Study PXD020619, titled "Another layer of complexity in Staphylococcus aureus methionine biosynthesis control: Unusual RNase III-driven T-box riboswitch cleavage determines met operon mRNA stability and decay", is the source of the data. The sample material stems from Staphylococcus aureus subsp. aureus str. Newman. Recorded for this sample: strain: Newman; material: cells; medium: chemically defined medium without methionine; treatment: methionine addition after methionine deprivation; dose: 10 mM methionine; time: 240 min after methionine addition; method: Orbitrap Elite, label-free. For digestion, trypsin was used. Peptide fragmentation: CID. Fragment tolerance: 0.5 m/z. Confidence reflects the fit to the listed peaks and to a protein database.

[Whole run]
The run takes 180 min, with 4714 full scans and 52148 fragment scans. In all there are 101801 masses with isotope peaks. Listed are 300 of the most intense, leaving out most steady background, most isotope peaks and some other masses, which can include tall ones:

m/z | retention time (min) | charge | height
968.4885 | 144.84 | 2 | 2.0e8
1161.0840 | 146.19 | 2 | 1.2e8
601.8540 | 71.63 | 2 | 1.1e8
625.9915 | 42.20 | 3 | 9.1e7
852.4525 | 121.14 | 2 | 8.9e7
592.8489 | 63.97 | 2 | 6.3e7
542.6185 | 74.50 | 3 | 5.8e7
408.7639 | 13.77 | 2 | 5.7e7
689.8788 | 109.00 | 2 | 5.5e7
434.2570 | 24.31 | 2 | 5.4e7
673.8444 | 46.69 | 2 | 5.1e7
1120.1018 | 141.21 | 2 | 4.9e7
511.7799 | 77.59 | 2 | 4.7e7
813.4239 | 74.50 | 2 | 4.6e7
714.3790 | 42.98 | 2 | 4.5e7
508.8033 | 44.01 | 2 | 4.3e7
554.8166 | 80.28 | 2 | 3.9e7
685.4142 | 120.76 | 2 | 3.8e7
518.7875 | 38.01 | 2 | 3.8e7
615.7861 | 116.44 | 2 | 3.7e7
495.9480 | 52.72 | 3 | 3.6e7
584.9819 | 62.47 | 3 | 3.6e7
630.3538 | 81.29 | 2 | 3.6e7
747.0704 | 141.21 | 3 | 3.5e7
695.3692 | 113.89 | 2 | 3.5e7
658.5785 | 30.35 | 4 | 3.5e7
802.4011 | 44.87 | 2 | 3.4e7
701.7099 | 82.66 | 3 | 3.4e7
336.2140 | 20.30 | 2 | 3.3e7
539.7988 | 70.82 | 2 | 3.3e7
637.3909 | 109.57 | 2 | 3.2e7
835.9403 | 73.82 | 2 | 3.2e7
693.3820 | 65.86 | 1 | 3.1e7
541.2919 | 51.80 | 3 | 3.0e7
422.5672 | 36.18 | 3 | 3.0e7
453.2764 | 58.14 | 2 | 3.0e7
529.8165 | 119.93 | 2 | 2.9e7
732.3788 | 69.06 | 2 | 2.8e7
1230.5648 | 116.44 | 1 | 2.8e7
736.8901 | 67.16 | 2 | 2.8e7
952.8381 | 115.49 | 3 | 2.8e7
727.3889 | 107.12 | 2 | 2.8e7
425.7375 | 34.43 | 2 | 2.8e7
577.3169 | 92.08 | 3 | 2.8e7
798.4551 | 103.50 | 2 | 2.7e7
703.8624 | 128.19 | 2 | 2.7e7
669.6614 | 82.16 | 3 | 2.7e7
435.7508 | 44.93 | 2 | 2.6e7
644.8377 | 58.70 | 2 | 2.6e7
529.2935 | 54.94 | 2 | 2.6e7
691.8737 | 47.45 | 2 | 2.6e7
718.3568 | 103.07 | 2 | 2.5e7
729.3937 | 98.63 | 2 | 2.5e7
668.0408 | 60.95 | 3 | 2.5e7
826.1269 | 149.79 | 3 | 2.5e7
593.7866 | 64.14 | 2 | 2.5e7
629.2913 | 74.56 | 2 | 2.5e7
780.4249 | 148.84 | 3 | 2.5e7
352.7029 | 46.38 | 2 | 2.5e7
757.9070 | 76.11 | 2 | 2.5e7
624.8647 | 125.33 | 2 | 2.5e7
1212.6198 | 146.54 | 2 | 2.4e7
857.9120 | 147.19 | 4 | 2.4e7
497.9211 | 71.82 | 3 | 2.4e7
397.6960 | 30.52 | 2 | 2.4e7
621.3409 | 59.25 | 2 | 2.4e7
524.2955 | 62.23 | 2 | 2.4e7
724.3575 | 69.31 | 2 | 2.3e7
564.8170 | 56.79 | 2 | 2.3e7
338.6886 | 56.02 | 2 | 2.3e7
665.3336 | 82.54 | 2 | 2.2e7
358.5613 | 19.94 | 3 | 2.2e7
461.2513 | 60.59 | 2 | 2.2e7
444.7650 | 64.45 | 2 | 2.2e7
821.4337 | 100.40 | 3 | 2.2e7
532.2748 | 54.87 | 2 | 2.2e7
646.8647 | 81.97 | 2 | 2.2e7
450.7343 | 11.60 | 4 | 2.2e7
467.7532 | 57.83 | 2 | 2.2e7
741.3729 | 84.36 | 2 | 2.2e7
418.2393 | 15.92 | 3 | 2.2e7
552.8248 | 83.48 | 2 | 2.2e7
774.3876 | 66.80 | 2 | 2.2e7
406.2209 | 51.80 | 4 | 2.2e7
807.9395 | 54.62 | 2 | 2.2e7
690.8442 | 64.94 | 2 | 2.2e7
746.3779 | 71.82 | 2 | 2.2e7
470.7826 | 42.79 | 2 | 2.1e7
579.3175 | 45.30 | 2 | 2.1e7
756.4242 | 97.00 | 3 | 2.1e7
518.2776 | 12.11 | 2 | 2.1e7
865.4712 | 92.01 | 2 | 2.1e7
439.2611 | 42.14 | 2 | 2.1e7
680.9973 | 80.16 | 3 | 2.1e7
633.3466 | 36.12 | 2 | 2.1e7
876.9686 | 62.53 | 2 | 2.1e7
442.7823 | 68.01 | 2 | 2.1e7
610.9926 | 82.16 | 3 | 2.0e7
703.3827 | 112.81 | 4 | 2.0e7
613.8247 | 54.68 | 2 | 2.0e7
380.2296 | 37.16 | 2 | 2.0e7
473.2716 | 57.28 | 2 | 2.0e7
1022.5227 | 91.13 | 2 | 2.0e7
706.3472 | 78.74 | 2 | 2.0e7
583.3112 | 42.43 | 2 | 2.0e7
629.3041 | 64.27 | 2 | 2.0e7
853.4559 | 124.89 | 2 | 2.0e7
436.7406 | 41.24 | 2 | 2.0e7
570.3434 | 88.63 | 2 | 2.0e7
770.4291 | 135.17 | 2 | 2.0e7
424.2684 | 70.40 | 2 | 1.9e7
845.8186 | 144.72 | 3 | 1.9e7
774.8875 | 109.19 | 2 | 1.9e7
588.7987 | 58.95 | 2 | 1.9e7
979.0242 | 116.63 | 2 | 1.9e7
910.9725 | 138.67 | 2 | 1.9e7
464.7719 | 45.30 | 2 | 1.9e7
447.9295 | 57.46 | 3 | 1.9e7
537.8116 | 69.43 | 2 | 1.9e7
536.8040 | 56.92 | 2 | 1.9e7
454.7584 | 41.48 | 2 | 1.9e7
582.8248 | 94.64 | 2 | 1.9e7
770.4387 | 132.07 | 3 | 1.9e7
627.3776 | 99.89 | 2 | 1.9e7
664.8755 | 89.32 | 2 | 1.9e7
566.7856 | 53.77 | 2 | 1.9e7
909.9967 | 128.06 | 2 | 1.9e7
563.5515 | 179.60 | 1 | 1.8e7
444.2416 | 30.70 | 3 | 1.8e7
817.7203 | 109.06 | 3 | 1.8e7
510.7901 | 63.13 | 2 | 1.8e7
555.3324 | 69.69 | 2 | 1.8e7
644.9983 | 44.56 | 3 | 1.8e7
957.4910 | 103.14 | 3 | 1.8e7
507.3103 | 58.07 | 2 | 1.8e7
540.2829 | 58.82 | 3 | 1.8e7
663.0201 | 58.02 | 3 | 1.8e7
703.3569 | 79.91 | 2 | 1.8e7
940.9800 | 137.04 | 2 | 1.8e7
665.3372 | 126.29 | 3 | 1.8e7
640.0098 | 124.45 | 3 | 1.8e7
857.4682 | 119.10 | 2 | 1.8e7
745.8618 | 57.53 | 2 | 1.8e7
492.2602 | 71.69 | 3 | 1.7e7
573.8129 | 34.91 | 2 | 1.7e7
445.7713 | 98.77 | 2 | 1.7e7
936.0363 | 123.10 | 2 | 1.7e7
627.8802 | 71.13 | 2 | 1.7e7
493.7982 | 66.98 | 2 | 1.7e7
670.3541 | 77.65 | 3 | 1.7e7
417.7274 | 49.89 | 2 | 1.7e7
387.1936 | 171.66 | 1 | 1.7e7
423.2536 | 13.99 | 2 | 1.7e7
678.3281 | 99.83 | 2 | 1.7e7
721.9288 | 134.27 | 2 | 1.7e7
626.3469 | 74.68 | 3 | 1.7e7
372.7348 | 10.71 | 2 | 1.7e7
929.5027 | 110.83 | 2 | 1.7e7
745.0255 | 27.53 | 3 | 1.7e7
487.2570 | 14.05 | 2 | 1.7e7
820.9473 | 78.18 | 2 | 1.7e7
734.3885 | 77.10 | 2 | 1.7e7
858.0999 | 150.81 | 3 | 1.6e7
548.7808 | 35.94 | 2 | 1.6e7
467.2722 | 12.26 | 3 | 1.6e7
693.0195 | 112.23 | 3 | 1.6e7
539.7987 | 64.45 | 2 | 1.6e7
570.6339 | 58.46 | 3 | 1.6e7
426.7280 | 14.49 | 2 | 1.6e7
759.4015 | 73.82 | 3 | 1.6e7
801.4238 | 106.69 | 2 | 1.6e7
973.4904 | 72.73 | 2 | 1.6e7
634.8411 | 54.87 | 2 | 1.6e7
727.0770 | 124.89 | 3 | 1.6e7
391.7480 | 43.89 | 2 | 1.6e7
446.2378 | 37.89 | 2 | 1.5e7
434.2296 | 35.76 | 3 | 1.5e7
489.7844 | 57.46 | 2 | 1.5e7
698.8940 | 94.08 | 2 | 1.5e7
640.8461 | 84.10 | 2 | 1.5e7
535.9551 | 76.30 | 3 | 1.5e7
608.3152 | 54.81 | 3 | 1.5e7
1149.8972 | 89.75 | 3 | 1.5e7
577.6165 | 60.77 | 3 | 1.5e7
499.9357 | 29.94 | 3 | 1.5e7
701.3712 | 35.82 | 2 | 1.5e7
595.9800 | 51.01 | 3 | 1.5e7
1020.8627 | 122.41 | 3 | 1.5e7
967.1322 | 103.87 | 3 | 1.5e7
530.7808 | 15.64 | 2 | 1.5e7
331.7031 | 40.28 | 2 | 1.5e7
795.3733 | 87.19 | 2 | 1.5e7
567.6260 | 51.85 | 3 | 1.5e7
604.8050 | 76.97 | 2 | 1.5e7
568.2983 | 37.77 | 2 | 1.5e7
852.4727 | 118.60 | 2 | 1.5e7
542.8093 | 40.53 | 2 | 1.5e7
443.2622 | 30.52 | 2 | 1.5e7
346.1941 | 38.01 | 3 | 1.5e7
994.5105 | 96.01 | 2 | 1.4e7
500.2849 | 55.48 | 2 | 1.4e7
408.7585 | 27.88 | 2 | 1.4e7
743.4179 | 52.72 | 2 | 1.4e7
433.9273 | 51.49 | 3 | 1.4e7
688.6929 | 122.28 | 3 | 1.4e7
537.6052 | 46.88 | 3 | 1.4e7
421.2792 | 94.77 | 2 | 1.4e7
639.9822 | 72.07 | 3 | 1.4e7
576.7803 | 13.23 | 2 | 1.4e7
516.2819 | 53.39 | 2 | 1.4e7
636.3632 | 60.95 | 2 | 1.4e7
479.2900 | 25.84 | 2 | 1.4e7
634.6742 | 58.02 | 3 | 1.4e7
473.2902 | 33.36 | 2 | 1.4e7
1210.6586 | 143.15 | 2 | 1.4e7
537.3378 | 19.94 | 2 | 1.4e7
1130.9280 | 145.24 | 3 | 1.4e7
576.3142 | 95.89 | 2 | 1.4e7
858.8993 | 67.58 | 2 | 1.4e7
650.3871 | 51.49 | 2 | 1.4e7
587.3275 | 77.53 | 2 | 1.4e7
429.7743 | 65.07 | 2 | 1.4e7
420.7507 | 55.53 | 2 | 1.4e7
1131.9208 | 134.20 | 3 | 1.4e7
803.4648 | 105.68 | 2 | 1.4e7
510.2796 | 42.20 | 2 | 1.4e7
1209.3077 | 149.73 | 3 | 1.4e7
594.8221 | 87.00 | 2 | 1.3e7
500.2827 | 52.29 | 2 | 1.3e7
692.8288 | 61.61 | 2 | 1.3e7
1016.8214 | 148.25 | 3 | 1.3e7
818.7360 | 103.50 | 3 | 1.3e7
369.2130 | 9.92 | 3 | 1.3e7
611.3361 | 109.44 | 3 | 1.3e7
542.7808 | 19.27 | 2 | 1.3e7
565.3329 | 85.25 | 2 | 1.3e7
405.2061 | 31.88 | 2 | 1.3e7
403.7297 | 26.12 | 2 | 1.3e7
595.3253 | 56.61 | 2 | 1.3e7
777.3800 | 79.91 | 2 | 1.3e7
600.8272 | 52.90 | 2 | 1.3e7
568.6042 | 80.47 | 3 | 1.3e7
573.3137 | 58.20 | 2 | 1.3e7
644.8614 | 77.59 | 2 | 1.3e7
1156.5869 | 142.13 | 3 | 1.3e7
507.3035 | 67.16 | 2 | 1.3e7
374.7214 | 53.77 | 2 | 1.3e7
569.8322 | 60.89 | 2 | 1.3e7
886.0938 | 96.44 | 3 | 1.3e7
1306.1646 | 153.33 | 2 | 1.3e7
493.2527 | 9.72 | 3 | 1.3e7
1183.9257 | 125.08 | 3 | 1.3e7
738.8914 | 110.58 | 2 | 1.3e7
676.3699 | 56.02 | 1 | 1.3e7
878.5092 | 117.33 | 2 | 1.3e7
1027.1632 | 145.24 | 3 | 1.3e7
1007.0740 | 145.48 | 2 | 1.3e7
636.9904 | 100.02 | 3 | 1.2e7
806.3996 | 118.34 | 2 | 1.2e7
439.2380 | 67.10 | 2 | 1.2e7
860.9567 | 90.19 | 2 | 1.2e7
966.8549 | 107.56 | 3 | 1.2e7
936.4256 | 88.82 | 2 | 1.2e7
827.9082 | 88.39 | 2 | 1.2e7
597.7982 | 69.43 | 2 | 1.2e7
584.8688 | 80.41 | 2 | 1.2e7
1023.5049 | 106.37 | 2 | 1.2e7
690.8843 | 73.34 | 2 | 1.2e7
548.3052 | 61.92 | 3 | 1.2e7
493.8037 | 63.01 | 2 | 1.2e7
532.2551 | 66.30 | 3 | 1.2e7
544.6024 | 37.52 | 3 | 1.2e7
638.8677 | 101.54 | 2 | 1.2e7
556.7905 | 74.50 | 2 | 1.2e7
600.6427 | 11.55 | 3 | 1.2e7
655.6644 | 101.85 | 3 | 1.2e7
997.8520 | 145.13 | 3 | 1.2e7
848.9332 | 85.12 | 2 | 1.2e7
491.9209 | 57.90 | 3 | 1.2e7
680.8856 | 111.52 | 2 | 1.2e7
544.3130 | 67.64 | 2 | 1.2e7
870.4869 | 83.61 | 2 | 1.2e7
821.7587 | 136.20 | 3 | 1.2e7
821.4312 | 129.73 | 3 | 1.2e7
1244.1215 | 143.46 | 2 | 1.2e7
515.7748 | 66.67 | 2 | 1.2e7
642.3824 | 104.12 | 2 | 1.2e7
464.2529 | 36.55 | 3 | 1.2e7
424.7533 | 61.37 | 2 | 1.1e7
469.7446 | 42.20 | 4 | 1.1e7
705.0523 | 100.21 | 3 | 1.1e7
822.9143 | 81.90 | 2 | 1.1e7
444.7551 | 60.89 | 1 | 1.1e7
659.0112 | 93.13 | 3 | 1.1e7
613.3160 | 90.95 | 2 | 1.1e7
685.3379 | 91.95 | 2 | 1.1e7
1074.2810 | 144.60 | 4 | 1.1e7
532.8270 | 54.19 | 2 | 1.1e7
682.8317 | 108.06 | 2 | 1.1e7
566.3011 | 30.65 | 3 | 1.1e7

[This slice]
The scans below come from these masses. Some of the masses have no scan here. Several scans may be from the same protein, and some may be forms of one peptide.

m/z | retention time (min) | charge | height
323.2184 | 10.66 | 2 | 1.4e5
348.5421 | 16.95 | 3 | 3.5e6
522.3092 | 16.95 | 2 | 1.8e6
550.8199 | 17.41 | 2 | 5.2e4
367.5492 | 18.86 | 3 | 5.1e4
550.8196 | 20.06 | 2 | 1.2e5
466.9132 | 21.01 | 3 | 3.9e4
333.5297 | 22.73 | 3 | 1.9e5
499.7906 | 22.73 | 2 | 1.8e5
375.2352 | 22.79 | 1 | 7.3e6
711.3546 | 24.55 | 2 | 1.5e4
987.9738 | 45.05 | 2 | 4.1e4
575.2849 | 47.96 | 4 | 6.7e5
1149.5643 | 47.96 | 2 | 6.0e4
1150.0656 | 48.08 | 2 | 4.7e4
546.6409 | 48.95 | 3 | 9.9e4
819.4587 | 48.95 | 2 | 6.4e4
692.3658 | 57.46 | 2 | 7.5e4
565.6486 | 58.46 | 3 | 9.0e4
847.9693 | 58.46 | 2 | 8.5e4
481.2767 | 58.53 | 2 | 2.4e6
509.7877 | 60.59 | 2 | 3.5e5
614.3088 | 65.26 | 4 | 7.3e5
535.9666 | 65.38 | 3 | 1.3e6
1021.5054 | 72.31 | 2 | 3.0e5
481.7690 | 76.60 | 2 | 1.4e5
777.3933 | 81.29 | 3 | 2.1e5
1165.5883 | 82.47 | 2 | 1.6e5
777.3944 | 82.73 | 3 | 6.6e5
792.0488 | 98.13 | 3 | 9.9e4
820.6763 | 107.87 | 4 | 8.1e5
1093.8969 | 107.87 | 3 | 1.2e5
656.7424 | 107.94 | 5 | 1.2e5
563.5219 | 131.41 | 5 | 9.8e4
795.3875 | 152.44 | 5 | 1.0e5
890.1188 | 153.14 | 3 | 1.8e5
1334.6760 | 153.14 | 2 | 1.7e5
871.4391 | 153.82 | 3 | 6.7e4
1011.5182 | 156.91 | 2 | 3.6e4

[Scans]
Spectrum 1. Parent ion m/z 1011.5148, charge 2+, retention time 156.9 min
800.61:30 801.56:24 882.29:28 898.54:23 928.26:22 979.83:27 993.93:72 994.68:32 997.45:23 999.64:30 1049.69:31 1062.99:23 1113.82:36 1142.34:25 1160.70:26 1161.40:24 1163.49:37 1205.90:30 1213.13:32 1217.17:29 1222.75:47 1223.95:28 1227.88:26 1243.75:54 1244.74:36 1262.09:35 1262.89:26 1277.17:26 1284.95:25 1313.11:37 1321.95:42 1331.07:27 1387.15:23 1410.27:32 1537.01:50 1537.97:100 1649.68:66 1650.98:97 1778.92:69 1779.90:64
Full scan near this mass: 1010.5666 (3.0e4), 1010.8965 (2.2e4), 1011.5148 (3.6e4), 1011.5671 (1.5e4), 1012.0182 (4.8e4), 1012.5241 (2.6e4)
Annotation:
y9: 1062.99
y10: 1222.75
y11: 1321.95
y14: 1650.98
b7: 800.61
b13: 1537.01
b15: 1778.92
b11-H2O: 1243.75
b11-H2O iso1: 1244.74
b15 iso1: 1779.90
Putative peptide: (+26)-VFVTEVVC(cam)DSVQFLEPK (strong)
Source protein: Single-stranded DNA-binding protein (NWMN_0358, A0A0H3K684)

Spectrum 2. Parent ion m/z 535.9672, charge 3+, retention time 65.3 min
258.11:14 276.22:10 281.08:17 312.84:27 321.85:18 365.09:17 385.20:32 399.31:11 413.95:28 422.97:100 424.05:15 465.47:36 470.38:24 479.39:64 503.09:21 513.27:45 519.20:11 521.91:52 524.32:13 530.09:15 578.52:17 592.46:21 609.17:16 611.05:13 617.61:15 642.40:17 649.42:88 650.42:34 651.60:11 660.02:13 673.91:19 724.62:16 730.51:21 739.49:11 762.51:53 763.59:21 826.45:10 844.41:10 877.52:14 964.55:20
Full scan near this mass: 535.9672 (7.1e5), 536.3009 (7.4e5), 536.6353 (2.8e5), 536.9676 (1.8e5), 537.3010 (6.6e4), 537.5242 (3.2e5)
Annotation:
y2: 276.22
y5: 649.42
y6: 762.51
y7: 877.52
y8: 964.55
b3: 385.20
b4: 513.27
b5: 642.40
b5^2: 321.85
b6^2: 365.09
b7: 844.41
b7^2: 422.97
b8^2: 479.39
b10^2: 592.46
b12^2: 730.51
y11-H2O^2: 660.02
b7-H2O: 826.45
b7-H2O^2: 413.95
b8-H2O^2: 470.38
precursor-H2O^3: 530.09
y5 iso1: 650.42
y6 iso1: 763.59
Putative peptide: RLDKESDIIIFEK (very strong)
Source protein: Coenzyme A disulfide reductase (cdr, A6QFI1)

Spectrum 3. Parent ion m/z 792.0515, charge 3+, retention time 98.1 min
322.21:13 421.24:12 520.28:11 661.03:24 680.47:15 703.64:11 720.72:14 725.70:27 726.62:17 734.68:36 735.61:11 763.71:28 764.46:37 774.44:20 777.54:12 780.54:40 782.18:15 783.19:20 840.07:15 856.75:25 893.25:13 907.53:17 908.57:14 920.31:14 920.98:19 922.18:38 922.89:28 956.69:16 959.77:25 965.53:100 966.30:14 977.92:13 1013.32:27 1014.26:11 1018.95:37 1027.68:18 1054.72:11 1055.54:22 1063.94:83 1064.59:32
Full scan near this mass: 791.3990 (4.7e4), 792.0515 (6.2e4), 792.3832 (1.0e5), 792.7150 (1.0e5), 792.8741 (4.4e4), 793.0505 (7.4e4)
Annotation:
y2: 322.21
y3: 421.24
y4: 520.28
y5: 680.47
y7: 907.53
y12^2: 763.71
y14^2: 856.75
y15^2: 920.31
y17^2: 1013.32
y18^2: 1063.94
b12^2: 661.03
b13^2: 734.68
b17^2: 977.92
y8 or y18-H2O^2: 1054.72
Putative peptide: TFTNAQGEREADFINC(cam)VVFR (strong)
Source protein: Single-stranded DNA-binding protein (NWMN_0358, A0A0H3K684)

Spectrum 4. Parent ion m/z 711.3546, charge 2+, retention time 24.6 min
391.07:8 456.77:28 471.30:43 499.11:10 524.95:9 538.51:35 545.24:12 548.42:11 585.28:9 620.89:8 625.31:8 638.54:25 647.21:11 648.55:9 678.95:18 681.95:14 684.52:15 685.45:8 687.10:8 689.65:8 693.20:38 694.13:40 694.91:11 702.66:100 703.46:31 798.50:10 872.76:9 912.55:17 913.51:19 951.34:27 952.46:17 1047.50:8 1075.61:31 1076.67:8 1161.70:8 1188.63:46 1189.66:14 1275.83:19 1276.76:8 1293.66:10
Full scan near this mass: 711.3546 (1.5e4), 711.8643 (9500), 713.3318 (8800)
Annotation:
b4: 471.30
b5: 585.28
b6: 684.52
b7: 798.50
b8: 912.55
b9: 1075.61
b9^2: 538.51
b10: 1188.63
b11: 1275.83
b11^2: 638.54
precursor-H2O^2: 702.66
b6 iso1: 685.45
b9 iso1: 1076.67
b10 iso1: 1189.66
b11 iso1: 1276.76
Putative peptide: RQADNVNNYLSK (strong)
Source protein: Single-stranded DNA-binding protein (NWMN_0358, A0A0H3K684)

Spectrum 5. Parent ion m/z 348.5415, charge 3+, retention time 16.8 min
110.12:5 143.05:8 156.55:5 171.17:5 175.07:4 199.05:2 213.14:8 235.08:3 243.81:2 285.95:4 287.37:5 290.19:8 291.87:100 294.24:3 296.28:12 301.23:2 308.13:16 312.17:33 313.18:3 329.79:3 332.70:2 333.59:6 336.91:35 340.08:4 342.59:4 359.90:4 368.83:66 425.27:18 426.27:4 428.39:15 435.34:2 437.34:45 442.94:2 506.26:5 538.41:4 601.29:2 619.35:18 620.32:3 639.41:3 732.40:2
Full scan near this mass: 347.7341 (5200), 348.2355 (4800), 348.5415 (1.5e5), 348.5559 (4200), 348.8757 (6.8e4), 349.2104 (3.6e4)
Annotation:
y1: 175.07
y2: 312.17
y2^2: 156.55
y3: 425.27
y4: 538.41
y5: 639.41
y6^2: 368.83
y7^2: 437.34
y7^3: 291.87
b2: 171.17
b3: 308.13
b5: 506.26
b6: 619.35
b7: 732.40
b8^2: 435.34
y2-H2O: 294.24
y7-H2O^2: 428.39
b3-H2O: 290.19
b6-H2O: 601.29
a2: 143.05
immonium H: 110.12
b6 iso1: 620.32
Putative peptide: GLHPTLIHR (very strong)
Source protein: Coenzyme A disulfide reductase (cdr, A6QFI1)

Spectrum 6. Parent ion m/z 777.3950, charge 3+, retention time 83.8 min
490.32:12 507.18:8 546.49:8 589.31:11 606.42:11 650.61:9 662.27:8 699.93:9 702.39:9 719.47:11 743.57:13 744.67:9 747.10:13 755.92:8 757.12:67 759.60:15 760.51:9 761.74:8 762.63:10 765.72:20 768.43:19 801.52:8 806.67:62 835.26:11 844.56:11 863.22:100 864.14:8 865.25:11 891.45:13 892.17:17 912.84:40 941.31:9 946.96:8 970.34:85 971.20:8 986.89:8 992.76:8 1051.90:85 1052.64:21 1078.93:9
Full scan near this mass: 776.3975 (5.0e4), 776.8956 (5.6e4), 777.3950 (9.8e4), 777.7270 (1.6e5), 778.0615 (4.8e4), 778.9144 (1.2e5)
Annotation:
y7: 743.57
y8: 844.56
y13^2: 650.61
y14^2: 699.93
y15^2: 757.12
y16^2: 806.67
y17^2: 863.22
y18^2: 912.84
y19^2: 970.34
y20^2: 1051.90
b4: 507.18
b5: 606.42
b6: 719.47
b19^2: 986.89
b21^2: 1078.93
b4-NH3: 490.32
b5-NH3: 589.31
b6-NH3: 702.39
b7-NH3: 801.52
Putative peptide: (cam)-GNYDVLVNVHGGGFTGQAQAIR (weak)
Source protein: Small ribosomal subunit protein uS9 (rpsI, A6QJ59), if the peptide is right

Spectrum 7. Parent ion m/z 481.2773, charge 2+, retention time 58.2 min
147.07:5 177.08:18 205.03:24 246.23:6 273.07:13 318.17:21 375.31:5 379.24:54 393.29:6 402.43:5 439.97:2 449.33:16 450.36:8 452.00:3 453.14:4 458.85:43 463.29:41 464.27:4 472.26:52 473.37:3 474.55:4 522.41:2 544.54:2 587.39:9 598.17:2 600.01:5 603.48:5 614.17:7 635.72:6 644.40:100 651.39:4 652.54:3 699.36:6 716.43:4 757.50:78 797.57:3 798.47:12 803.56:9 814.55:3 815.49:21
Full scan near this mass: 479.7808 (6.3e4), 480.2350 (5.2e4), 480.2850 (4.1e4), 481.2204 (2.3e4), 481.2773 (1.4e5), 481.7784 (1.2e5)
Annotation:
y1: 147.07
y2: 246.23
y5: 587.39
y6: 644.40
y7: 757.50
y7^2: 379.24
b2: 205.03
b3: 318.17
b4: 375.31
b7: 716.43
b8: 815.49
b7-NH3: 699.36
b8-H2O: 797.57
b8-NH3: 798.47
a2: 177.08
precursor-H2O^2: 472.26
Putative peptide: GFLGNNIVK (very strong)
Source protein: Coenzyme A disulfide reductase (cdr, A6QFI1)

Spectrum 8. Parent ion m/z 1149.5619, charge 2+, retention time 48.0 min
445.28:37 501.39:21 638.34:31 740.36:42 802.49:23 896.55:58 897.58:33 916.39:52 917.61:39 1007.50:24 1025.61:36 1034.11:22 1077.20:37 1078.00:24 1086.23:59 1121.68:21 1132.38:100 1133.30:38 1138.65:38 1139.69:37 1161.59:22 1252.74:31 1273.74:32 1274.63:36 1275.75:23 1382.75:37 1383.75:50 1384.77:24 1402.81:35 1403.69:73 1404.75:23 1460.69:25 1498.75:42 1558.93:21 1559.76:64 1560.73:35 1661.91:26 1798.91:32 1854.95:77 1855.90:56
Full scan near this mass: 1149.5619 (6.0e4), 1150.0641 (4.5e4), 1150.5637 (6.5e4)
Annotation:
y4: 445.28
y7: 740.36
y9: 896.55
y10: 1025.61
y11: 1138.65
y13: 1382.75
b5: 501.39
b6: 638.34
b8: 916.39
b11: 1273.74
b12: 1402.81
b14: 1558.93
y10-H2O: 1007.50
y11-NH3: 1121.68
y9 iso1: 897.58
Putative peptide: SGKVEHYDMIIEGVGTHPNSK (strong)
Source protein: Coenzyme A disulfide reductase (cdr, A6QFI1)

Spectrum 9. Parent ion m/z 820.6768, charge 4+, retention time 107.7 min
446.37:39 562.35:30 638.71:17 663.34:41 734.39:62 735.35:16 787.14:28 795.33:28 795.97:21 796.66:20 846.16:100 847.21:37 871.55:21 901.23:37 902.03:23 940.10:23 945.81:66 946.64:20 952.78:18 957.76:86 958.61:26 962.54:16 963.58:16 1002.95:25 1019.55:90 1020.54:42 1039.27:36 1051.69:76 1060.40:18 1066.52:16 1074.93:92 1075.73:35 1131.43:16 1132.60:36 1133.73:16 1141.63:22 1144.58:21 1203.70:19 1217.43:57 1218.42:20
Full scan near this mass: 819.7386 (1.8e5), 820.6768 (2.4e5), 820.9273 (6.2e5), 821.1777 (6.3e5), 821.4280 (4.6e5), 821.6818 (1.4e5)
Annotation:
y4: 562.35
y5: 663.34
y6: 734.39
y8: 962.54
y9: 1019.55
y10: 1132.60
y11: 1203.70
y15^2: 846.16
y17^2: 952.78
y18^2: 1002.95
y25^3: 945.81
b4: 446.37
b8: 871.55
b14^2: 795.33
b16^2: 901.23
b17^2: 957.76
b18^2: 1039.27
b19^2: 1074.93
b20^2: 1131.43
b22^2: 1217.43
b17^3 or b11^2: 638.71
y6 iso1: 735.35
y9 iso1: 1020.54
y10 iso1: 1133.73
Putative peptide: KGFIPVNDKFETNVPNIYAIGDIATSHYR (very strong)
Source protein: Coenzyme A disulfide reductase (cdr, A6QFI1)

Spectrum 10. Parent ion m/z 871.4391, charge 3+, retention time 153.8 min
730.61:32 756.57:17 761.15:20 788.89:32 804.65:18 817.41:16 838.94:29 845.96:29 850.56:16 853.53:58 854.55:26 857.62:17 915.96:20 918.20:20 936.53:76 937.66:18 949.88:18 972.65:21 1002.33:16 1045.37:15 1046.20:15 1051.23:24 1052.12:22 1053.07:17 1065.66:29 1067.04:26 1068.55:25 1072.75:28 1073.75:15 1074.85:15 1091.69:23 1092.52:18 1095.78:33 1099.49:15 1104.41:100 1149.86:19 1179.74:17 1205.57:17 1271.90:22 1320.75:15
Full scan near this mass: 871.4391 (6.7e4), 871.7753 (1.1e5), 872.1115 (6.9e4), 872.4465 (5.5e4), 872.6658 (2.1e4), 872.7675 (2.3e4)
Annotation:
y8: 936.53
y14^2: 817.41
y19^2: 1104.41
b10: 1205.57
b11: 1320.75
b14^2: 838.94
y8 iso1: 937.66
Putative peptide: EYLPFESLILDLN(deam)QPFDVTETK (weak); EYLPFESLILDLNQ(deam)PFDVTETK (weak)
Source protein: Small ribosomal subunit protein uS9 (rpsI, A6QJ59)

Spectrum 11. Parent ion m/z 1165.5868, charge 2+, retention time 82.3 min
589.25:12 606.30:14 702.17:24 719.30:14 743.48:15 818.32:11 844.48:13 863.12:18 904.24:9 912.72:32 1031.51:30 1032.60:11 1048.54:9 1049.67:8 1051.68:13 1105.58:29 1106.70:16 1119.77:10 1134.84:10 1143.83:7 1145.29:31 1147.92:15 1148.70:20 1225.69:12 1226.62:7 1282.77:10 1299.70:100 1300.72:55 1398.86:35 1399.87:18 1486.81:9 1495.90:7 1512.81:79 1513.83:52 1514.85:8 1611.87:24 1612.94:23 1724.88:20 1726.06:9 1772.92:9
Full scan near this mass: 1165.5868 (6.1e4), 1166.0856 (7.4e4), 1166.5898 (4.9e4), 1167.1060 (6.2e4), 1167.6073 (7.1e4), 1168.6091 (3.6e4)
Annotation:
y7: 743.48
y8: 844.48
y10: 1048.54
y11: 1105.58
y13: 1299.70
y14: 1398.86
y15: 1512.81
y16: 1611.87
y17: 1724.88
y17^2: 863.12
y18^2: 912.72
y20^2: 1051.68
b5: 606.30
b6: 719.30
b7: 818.32
b9: 1031.51
b11: 1225.69
b12: 1282.77
b14: 1486.81
b17: 1772.92
y15-NH3: 1495.90
b5-NH3: 589.25
b9 iso1: 1032.60
y11 iso1: 1106.70
b11 iso1: 1226.62
y13 iso1: 1300.72
y14 iso1: 1399.87
y15 iso1: 1513.83
y16 iso1: 1612.94
y17 iso1: 1726.06
Putative peptide: (cam)-GNYDVLVNVHGGGFTGQAQAIR (moderate)
Source protein: Small ribosomal subunit protein uS9 (rpsI, A6QJ59), if the peptide is right

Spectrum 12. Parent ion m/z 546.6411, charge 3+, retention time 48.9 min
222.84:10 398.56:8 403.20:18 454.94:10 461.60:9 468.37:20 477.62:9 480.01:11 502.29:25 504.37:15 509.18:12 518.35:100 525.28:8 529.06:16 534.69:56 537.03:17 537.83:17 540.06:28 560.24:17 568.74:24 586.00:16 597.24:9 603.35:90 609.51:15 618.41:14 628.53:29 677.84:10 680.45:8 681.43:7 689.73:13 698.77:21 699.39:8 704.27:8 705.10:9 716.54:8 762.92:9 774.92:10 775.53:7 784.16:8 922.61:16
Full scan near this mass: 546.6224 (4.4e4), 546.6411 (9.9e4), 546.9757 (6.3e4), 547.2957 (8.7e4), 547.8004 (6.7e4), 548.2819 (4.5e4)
Annotation:
y3: 403.20
y4: 502.29
y5: 603.35
y6: 716.54
y11^2: 586.00
b4: 468.37
b9: 922.61
b10^2: 518.35
b11^2: 568.74
b12^2: 618.41
y6-NH3: 699.39
b12-H2O^2: 609.51
Putative peptide: VRLVPGEGNITVNNR (very strong)
Source protein: Small ribosomal subunit protein uS9 (rpsI, A6QJ59)

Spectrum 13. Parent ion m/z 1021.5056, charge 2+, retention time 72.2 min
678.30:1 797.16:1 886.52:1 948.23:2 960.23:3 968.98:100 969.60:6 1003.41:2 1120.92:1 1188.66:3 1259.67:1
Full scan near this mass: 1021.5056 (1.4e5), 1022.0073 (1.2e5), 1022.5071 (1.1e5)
Annotation: -
Putative peptide: unidentified

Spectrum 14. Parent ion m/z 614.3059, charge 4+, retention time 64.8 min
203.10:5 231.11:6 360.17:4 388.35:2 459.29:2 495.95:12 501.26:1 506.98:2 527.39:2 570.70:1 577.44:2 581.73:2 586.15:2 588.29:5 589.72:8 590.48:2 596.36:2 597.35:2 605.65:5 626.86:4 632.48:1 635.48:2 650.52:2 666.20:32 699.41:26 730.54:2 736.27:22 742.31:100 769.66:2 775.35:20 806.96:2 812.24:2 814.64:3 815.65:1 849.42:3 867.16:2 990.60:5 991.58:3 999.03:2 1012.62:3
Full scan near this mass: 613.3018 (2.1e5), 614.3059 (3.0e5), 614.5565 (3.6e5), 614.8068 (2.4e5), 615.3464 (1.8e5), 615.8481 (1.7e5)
Annotation:
y9: 990.60
y9^2: 495.95
y10^2: 577.44
y16^3: 589.72
y18^3: 666.20
y19^3: 699.41
y20^3: 742.31
y21^3: 775.35
b2: 231.11
b3: 360.17
y20-H2O^3: 736.27
a2: 203.10
y9 iso1: 991.58
Putative peptide: MVEVTQGAHANYYPGNSPLHLR (very strong)
Source protein: Coenzyme A disulfide reductase (cdr, A6QFI1)

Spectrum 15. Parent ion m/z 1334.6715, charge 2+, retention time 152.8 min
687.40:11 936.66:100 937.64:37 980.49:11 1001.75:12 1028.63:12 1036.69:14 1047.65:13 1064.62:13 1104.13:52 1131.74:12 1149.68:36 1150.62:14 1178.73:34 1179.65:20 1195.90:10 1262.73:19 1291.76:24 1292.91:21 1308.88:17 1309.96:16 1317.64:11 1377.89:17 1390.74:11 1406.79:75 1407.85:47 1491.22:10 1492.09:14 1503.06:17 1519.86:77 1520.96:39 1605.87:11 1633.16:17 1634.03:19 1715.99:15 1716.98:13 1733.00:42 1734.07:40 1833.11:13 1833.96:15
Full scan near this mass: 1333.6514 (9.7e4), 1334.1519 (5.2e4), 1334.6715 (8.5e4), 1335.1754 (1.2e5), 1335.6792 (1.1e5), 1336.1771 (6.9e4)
Annotation:
y8: 936.66
y9: 1064.62
y10: 1178.73
y11: 1291.76
y12: 1406.79
y13: 1519.86
y14: 1633.16
y16: 1833.11
b8: 1036.69
b9: 1149.68
b10: 1262.73
b11: 1377.89
b14: 1733.00
y9-NH3: 1047.65
b9-H2O: 1131.74
b14-NH3: 1715.99
y8 iso1: 937.64
b9 iso1: 1150.62
y10 iso1: 1179.65
y11 iso1: 1292.91
y12 iso1: 1407.85
y13 iso1: 1520.96
y14 iso1: 1634.03
b14-NH3 iso1: 1716.98
b14 iso1: 1734.07
y16 iso1: 1833.96
Putative peptide: (cam)-EYLPFESLILDLNQPFDVTETK (very weak)
Source protein: Small ribosomal subunit protein uS9 (rpsI, A6QJ59), if the peptide is right

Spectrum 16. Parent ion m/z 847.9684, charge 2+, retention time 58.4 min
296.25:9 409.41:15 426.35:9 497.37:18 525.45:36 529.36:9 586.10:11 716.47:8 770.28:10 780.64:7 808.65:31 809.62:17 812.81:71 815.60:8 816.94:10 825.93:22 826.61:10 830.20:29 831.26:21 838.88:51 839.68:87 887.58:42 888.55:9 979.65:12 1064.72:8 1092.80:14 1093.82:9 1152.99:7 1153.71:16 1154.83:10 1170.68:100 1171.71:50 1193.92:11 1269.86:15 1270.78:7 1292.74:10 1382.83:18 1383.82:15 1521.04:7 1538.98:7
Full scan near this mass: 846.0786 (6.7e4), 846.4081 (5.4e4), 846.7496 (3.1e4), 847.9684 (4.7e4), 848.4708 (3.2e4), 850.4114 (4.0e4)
Against scan 12, this peptide measures about 57.02 Da heavier. Recurring here: that scan's y6 and y11^2. Shifted by that mass: scan 12's b4 to 525.45, b9 to 979.65.
Annotation:
y6: 716.47
y8: 887.58
y11: 1170.68
y11^2: 586.10
y12: 1269.86
y13: 1382.83
y14: 1538.98
y14^2: 770.28
b3: 426.35
b4: 525.45
b7: 808.65
b9: 979.65
b10: 1092.80
b11: 1193.92
b12: 1292.74
y11-NH3: 1153.71
b2-NH3: 296.25
b3-NH3: 409.41
a4: 497.37
a7: 780.64
a10: 1064.72
precursor-H2O^2: 838.88
b7 iso1: 809.62
y8 iso1: 888.55
b10 iso1: 1093.82
y11-NH3 iso1: 1154.83
y11 iso1: 1171.71
y12 iso1: 1270.78
y13 iso1: 1383.82
Putative peptide: (cam)-VRLVPGEGNITVNNR (strong)
Source protein: Small ribosomal subunit protein uS9 (rpsI, A6QJ59)

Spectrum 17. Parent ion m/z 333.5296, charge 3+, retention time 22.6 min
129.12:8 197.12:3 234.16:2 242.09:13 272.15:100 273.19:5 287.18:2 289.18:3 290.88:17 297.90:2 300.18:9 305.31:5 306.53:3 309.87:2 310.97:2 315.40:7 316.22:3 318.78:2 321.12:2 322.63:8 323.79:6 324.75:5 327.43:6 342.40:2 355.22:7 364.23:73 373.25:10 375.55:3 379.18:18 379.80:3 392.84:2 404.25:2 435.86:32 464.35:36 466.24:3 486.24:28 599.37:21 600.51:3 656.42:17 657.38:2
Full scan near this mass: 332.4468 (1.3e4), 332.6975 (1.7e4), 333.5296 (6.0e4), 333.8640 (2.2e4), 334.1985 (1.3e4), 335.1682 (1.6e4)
Annotation:
y2: 272.15
y5^2: 322.63
y6^2: 379.18
y7^2: 435.86
y7^3: 290.88
y8^2: 464.35
b2: 129.12
b3: 242.09
b4: 355.22
b7^2: 364.23
Putative peptide: AGLLTRDPR (very strong)
Source protein: Small ribosomal subunit protein uS9 (rpsI, A6QJ59)

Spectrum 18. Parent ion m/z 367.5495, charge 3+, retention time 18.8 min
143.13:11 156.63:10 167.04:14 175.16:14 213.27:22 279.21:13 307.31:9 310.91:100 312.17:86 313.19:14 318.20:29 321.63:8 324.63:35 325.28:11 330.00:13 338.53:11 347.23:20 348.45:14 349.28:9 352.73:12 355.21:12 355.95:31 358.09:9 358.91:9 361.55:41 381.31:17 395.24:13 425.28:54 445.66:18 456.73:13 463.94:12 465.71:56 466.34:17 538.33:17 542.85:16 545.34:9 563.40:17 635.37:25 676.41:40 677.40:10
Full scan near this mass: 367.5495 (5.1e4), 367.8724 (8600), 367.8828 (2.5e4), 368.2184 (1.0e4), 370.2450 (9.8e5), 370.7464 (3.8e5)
Against scan 5, this peptide measures about 57.02 Da heavier. Shared peaks include that scan's y1, y2, y2^2, y3 and y4. Shifted by that mass, divided by the ion's charge: that scan's b5 to 563.40, b6 to 676.41, b8^2 to 463.94, y7^2 to 465.71, y7^3 to 310.91.
Annotation:
y1: 175.16
y2: 312.17
y2^2: 156.63
y3: 425.28
y3^2: 213.27
y4: 538.33
y7^2: 465.71
y7^3: 310.91
b5: 563.40
b6: 676.41
b7^2: 395.24
b8^2: 463.94
b3-H2O: 347.23
b5-H2O: 545.34
a2: 143.13
precursor-H2O^3: 361.55
b6 iso1: 677.40
Putative peptide: GLH(cam)PTLIHR (moderate)
Source protein: Coenzyme A disulfide reductase (cdr, A6QFI1), if the peptide is right

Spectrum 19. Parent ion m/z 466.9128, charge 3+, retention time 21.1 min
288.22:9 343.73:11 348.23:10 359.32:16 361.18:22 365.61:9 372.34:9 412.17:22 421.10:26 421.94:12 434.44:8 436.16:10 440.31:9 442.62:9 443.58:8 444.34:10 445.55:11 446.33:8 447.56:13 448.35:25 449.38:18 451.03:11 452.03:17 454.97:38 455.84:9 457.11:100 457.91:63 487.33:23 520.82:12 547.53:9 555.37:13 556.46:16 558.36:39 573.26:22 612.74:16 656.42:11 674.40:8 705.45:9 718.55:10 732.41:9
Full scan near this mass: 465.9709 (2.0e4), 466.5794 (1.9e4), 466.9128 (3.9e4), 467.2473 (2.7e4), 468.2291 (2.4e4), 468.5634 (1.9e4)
Annotation:
y2: 288.22
y3: 359.32
y4: 487.33
y5: 558.36
y7^2: 372.34
b6: 555.37
b7: 656.42
b10^2: 457.11
b11^2: 520.82
b12^2: 556.46
Putative peptide: VHGGGFTGQAQAIR (very strong)
Source protein: Small ribosomal subunit protein uS9 (rpsI, A6QJ59)

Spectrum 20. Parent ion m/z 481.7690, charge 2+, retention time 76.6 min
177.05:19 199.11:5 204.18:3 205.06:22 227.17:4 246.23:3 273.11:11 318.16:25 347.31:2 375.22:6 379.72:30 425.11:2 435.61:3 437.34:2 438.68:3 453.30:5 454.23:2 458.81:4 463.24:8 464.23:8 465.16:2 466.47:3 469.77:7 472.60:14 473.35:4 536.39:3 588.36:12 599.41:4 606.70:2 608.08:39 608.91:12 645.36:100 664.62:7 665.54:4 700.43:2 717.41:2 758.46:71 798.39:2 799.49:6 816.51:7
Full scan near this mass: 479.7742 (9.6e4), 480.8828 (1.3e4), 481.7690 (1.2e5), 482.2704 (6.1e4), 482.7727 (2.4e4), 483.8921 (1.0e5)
Relative to scan 7, this peptide measures about 0.98 Da heavier. Shared peaks include that scan's b2, b3, b4, y2 and y7^2.
Annotation:
y2: 246.23
y5: 588.36
y6: 645.36
y7: 758.46
y7^2: 379.72
y8^2: 453.30
b2: 205.06
b3: 318.16
b4: 375.22
b7: 717.41
b8: 816.51
b7-NH3: 700.43
b8-H2O: 798.39
b8-NH3: 799.49
a2: 177.05
precursor-H2O^2: 472.60
Putative peptide: GFLGN(deam)NIVK (strong)
Source protein: Coenzyme A disulfide reductase (cdr, A6QFI1)

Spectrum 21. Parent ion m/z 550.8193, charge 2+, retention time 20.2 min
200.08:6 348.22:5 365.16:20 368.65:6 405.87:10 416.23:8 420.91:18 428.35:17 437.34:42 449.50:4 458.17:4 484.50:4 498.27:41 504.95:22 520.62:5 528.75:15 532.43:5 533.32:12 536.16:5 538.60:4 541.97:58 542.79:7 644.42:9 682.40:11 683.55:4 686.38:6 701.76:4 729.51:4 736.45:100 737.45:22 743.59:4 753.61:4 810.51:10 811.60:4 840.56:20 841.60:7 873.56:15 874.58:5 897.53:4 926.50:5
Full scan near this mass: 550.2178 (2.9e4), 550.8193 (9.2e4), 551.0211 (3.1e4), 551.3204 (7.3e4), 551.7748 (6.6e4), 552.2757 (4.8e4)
Annotation:
y6: 736.45
y6^2: 368.65
y7: 873.56
y7^2: 437.34
b3: 365.16
b8: 926.50
y7-H2O^2: 428.35
a2: 200.08
precursor-H2O^2: 541.97
y6 iso1: 737.45
y7 iso1: 874.58
Putative peptide: (cam)-GLHPTLIHR (very weak)
Source protein: Coenzyme A disulfide reductase (cdr, A6QFI1), if the peptide is right

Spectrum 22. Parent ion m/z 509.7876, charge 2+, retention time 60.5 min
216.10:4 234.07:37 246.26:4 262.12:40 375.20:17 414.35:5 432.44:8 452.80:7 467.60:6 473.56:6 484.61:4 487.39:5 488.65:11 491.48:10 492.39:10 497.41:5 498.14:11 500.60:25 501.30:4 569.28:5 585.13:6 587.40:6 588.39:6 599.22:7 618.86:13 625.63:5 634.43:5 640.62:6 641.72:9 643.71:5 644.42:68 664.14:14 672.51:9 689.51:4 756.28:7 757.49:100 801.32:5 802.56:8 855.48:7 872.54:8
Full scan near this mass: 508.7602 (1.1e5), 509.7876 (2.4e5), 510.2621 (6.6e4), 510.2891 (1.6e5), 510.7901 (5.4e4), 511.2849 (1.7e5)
Compared with scan 7, the neutral mass is about 57.02 Da heavier. Shared peaks include that scan's y2, y5, y6 and y7. Moved by the same mass: that scan's b2 to 262.12, b3 to 375.20, b8 to 872.54.
Annotation:
y2: 246.26
y5: 587.40
y6: 644.42
y7: 757.49
y8^2: 452.80
b2: 262.12
b3: 375.20
b8: 872.54
b4-H2O: 414.35
b8-NH3: 855.48
a2: 234.07
precursor-H2O^2: 500.60
Putative peptide: (cam)-GFLGNNIVK (moderate)
Source protein: Coenzyme A disulfide reductase (cdr, A6QFI1), if the peptide is right

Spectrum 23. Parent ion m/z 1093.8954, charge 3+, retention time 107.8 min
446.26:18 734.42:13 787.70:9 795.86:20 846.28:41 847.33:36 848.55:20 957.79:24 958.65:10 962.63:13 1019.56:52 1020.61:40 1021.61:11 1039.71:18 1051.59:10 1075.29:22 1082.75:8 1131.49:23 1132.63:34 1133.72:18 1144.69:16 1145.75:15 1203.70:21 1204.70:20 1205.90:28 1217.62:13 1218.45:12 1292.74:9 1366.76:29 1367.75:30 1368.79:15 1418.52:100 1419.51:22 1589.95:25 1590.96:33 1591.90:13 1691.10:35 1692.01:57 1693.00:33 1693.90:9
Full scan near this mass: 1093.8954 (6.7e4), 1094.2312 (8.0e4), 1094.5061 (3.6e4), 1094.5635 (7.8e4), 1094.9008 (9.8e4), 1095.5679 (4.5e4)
The same neutral mass as scan 9, in a different charge state and at about the same time. The peaks in common include that scan's b20^2, b22^2, y6, y8, y9, y10, y11 and y15^2.
Annotation:
y6: 734.42
y8: 962.63
y9: 1019.56
y10: 1132.63
y11: 1203.70
y12: 1366.76
y15: 1691.10
y15^2: 846.28
y28^3: 1051.59
b4: 446.26
b14: 1589.95
b14^2: 795.86
b17^2: 957.79
b20^2: 1131.49
b22^2: 1217.62
y9 iso1: 1020.61
y10 iso1: 1133.72
y11 iso1: 1204.70
y12 iso1: 1367.75
Putative peptide: KGFIPVNDKFETNVPNIYAIGDIATSHYR (strong)
Source protein: Coenzyme A disulfide reductase (cdr, A6QFI1)

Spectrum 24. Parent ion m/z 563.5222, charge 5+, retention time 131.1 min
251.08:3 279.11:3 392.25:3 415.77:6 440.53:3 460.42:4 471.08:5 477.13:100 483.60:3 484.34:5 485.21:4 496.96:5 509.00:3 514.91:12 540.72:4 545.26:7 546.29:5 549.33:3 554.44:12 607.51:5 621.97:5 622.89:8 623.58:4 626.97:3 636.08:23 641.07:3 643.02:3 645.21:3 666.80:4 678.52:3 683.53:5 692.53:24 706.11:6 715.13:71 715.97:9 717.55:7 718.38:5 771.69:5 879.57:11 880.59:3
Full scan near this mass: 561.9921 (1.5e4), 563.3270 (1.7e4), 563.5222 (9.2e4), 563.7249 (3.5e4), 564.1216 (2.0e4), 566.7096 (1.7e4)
Annotation: -
Putative peptide: unknown

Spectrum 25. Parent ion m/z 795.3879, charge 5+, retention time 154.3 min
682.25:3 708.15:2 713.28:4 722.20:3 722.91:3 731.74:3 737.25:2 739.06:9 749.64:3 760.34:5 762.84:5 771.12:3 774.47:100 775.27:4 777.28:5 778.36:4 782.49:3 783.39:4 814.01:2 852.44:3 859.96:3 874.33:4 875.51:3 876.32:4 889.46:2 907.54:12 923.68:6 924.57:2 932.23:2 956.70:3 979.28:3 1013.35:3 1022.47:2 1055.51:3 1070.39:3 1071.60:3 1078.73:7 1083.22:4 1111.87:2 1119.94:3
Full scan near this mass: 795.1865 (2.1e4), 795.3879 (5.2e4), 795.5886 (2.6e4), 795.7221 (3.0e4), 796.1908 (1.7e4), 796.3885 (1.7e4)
Annotation: -
Putative peptide: no confident match

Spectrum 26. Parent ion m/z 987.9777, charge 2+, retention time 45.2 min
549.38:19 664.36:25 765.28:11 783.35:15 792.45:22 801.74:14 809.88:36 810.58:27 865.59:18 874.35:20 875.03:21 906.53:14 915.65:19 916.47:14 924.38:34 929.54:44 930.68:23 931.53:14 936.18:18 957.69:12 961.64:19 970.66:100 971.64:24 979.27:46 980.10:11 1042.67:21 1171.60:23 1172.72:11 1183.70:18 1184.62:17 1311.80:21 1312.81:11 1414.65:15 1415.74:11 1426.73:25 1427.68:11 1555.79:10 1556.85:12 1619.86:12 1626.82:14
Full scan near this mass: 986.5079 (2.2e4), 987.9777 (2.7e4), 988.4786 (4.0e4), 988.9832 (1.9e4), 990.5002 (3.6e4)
Annotation:
y5: 549.38
y6: 664.36
y7: 792.45
y8: 929.54
y9: 1042.67
y10: 1171.60
y12: 1414.65
y14^2: 809.88
b10: 1183.70
b11: 1311.80
b12: 1426.73
b13: 1555.79
b14: 1626.82
y15-H2O^2: 865.59
precursor-H2O^2: 979.27
y8 iso1: 930.68
y10 iso1: 1172.72
b10 iso1: 1184.62
b11 iso1: 1312.81
y12 iso1: 1415.74
b12 iso1: 1427.68
b13 iso1: 1556.85
Putative peptide: NLEGFNEEIHKDEATTK (very strong)
Source protein: Uncharacterized protein (NWMN_0070, A0A0H3K636)

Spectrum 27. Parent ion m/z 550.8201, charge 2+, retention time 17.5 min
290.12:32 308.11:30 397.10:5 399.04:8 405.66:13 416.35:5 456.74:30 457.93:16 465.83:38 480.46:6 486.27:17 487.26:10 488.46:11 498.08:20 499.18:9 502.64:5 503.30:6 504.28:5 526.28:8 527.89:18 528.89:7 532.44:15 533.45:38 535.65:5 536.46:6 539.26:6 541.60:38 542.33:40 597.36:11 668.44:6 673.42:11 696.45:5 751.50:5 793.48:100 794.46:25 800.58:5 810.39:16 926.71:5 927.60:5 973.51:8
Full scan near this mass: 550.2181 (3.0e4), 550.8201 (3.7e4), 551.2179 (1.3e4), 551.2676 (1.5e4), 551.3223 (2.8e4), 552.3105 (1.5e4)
Relative to scan 5, this peptide measures about 57.02 Da heavier. The peaks in common include scan 5's b3. Moved by the same mass, divided by the ion's charge: scan 5's y5 to 696.45, y7^2 to 465.83.
Annotation:
y5: 696.45
y6: 793.48
y7^2: 465.83
b3: 308.11
b8: 926.71
b3-H2O: 290.12
b5-H2O: 488.46
precursor-H2O^2: 541.60
y6 iso1: 794.46
Putative peptide: GLHPTLIH(cam)R (weak)
Source protein: Coenzyme A disulfide reductase (cdr, A6QFI1), if the peptide is right

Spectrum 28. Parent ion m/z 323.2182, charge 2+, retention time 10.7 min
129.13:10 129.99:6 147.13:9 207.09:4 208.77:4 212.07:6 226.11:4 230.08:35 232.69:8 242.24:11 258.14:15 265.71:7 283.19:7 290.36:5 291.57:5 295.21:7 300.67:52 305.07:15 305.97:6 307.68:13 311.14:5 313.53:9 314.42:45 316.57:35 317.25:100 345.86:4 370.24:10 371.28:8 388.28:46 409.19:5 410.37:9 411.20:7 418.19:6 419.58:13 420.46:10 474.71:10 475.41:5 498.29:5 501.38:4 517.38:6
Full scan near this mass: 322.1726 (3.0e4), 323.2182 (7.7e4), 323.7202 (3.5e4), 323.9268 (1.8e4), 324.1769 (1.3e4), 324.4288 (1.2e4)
Annotation: -
Putative peptide: unknown

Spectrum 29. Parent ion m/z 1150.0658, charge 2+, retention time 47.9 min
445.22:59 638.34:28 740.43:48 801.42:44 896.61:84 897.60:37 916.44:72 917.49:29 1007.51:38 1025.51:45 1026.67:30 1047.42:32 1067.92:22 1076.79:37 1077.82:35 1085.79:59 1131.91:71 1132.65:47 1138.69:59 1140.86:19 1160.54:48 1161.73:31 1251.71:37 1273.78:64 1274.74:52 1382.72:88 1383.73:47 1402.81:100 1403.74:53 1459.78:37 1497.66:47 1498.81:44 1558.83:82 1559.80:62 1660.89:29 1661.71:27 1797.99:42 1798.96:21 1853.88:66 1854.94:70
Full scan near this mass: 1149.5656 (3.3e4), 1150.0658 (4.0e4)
Annotation:
y4: 445.22
y7: 740.43
y9: 896.61
y10: 1025.51
y11: 1138.69
y12: 1251.71
y13: 1382.72
y14: 1497.66
y15: 1660.89
y16: 1797.99
b6: 638.34
b7: 801.42
b8: 916.44
b9: 1047.42
b10: 1160.54
b11: 1273.78
b12: 1402.81
b13: 1459.78
b14: 1558.83
b17: 1853.88
precursor-H2O^2: 1140.86
y9 iso1: 897.60
b8 iso1: 917.49
y10 iso1: 1026.67
b10 iso1: 1161.73
b11 iso1: 1274.74
y13 iso1: 1383.73
b12 iso1: 1403.74
y14 iso1: 1498.81
b14 iso1: 1559.80
y15 iso1: 1661.71
y16 iso1: 1798.96
b17 iso1: 1854.94
Putative peptide: SGKVEHYDMIIEGVGTHPNSK selected as M+1 (very strong)
Source protein: Coenzyme A disulfide reductase (cdr, A6QFI1)

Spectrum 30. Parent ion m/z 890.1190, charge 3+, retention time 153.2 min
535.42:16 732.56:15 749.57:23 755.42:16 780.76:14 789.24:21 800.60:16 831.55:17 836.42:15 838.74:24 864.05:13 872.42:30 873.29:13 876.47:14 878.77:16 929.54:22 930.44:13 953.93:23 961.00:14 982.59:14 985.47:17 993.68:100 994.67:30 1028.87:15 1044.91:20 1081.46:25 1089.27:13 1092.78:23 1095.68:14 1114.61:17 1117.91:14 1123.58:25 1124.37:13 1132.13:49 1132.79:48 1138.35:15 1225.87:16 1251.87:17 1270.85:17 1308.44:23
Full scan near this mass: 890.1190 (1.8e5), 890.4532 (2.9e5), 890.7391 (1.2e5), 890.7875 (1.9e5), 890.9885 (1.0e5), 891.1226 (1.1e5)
Annotation:
y4: 535.42
y6: 749.57
y8: 993.68
y13^2: 789.24
y19^2: 1132.13
b9: 1092.78
b14^2: 838.74
y12^2 or y6-NH3: 732.56
y8 iso1: 994.67
Putative peptide: EYLPFESLILDLNQPFDVTE(cam)TK (very weak); EYLPFESLILDLNQPFD(cam)VTETK (very weak); EYLPFESLILDLNQPFDVTETK(cam) (very weak)
Source protein: Small ribosomal subunit protein uS9 (rpsI, A6QJ59), if the peptide is right

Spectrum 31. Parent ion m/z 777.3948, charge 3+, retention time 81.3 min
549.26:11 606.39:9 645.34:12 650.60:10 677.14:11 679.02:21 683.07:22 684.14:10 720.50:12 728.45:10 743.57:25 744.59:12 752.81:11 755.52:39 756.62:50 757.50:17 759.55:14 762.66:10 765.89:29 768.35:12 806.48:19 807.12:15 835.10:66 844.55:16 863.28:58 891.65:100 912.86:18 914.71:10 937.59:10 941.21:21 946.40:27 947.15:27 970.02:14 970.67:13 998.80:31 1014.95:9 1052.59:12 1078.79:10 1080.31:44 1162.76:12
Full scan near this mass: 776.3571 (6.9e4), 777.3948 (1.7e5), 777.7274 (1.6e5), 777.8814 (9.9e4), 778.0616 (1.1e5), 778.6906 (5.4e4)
Annotation:
y7: 743.57
y8: 844.55
y12: 1162.76
y13^2: 679.02
y14^2: 728.45
y16^2: 835.10
y17^2: 891.65
y18^2: 941.21
y19^2: 998.80
y20^2: 1080.31
b5: 549.26
b21^2: 1078.79
b6-NH3: 645.34
y7 iso1: 744.59
Putative peptide: GNYDVLVNVH(cam)GGGFTGQAQAIR (moderate)
Source protein: Small ribosomal subunit protein uS9 (rpsI, A6QJ59), if the peptide is right

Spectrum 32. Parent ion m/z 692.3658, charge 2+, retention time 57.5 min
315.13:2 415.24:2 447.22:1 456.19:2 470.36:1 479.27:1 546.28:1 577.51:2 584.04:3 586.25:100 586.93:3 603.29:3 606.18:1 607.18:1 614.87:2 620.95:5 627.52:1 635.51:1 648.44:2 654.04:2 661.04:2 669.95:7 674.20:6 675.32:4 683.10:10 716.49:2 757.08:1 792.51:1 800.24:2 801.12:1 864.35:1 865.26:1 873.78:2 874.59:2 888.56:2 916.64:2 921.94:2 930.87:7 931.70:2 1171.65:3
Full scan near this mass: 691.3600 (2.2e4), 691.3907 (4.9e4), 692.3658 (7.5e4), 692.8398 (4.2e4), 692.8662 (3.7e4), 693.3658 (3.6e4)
Against scan 12, this peptide measures about 254.18 Da lighter. Recurring here: that scan's y5, y6 and y11^2.
Annotation:
y5: 603.29
y6: 716.49
y11: 1171.65
y11^2: 586.25
precursor-H2O^2: 683.10
Putative peptide: LVPGEGN(deam)ITVNNR (weak)
Source protein: Small ribosomal subunit protein uS9 (rpsI, A6QJ59), if the peptide is right

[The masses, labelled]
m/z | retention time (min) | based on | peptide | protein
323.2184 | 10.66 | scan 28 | not assigned | -
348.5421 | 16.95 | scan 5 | GLHPTLIHR | cdr
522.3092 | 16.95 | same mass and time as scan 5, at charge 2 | GLHPTLIHR | cdr
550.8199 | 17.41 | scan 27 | GLHPTLIH(cam)R (uncertain) | cdr, if the peptide is right
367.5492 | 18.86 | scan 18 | GLH(cam)PTLIHR (uncertain) | cdr, if the peptide is right
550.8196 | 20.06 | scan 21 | (cam)-GLHPTLIHR (only a guess) | cdr, if the peptide is right
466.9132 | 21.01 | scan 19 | VHGGGFTGQAQAIR | rpsI
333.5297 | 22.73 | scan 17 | AGLLTRDPR | rpsI
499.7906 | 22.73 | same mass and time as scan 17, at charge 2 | AGLLTRDPR | rpsI
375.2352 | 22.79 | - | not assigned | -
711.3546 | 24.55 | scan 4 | RQADNVNNYLSK | Single-stranded DNA-binding protein (A0A0H3K684)
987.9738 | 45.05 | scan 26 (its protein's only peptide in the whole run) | NLEGFNEEIHKDEATTK | Uncharacterized protein (A0A0H3K636) (rests on one peptide)
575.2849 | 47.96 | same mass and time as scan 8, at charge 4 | SGKVEHYDMIIEGVGTHPNSK | cdr
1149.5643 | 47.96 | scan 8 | SGKVEHYDMIIEGVGTHPNSK | cdr
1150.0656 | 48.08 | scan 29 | SGKVEHYDMIIEGVGTHPNSK selected as M+1 | cdr
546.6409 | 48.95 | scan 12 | VRLVPGEGNITVNNR | rpsI
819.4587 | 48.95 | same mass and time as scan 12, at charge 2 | VRLVPGEGNITVNNR | rpsI
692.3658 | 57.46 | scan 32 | LVPGEGN(deam)ITVNNR (uncertain) | rpsI, if the peptide is right
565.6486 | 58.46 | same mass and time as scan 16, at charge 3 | (cam)-VRLVPGEGNITVNNR | rpsI
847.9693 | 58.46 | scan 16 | (cam)-VRLVPGEGNITVNNR | rpsI
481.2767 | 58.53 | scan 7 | GFLGNNIVK | cdr
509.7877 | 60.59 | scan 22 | (cam)-GFLGNNIVK (uncertain) | cdr, if the peptide is right
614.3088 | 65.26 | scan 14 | MVEVTQGAHANYYPGNSPLHLR | cdr
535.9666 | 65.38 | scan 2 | RLDKESDIIIFEK | cdr
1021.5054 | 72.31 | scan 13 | not assigned | -
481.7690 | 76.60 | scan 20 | GFLGN(deam)NIVK | cdr
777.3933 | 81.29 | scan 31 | GNYDVLVNVH(cam)GGGFTGQAQAIR (uncertain) | rpsI, if the peptide is right
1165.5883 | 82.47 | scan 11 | (cam)-GNYDVLVNVHGGGFTGQAQAIR (uncertain) | rpsI, if the peptide is right
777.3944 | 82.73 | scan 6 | (cam)-GNYDVLVNVHGGGFTGQAQAIR (only a guess) | rpsI, if the peptide is right
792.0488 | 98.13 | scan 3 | TFTNAQGEREADFINC(cam)VVFR | Single-stranded DNA-binding protein (A0A0H3K684)
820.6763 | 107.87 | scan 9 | KGFIPVNDKFETNVPNIYAIGDIATSHYR | cdr
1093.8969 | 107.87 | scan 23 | KGFIPVNDKFETNVPNIYAIGDIATSHYR | cdr
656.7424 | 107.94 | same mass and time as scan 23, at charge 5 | KGFIPVNDKFETNVPNIYAIGDIATSHYR | cdr
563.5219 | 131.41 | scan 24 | not assigned | -
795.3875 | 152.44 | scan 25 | not assigned | -
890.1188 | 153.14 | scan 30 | EYLPFESLILDLNQPFDVTE(cam)TK (only a guess) | rpsI, if the peptide is right
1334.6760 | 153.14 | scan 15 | (cam)-EYLPFESLILDLNQPFDVTETK (only a guess) | rpsI, if the peptide is right
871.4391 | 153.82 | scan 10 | EYLPFESLILDLN(deam)QPFDVTETK (site uncertain) | rpsI
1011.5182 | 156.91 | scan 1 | (+26)-VFVTEVVC(cam)DSVQFLEPK | Single-stranded DNA-binding protein (A0A0H3K684)

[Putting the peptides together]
- Scans 1, 3 and 4: 3 peptides of Single-stranded DNA-binding protein (NWMN_0358, A0A0H3K684). These scans cover residues 36-67 and 90-106 of its 167 residues.
- Scans 2, 5, 7, 8, 9, 14, 20, 23 and 29: 6 peptides of Coenzyme A disulfide reductase (cdr, A6QFI1). These scans cover residues 22-34, 171-179, 224-244, 256-284, 319-327 and 350-371 of its 438 residues. Scans 18, 21, 22 and 27 may belong here too.
- Scans 10, 12, 16, 17 and 19: 4 peptides of Small ribosomal subunit protein uS9 (rpsI, A6QJ59). These scans cover residues 19-33, 37-58, 67-80 and 101-109 of its 130 residues. Scans 6, 11, 15, 30, 31 and 32 may belong here too.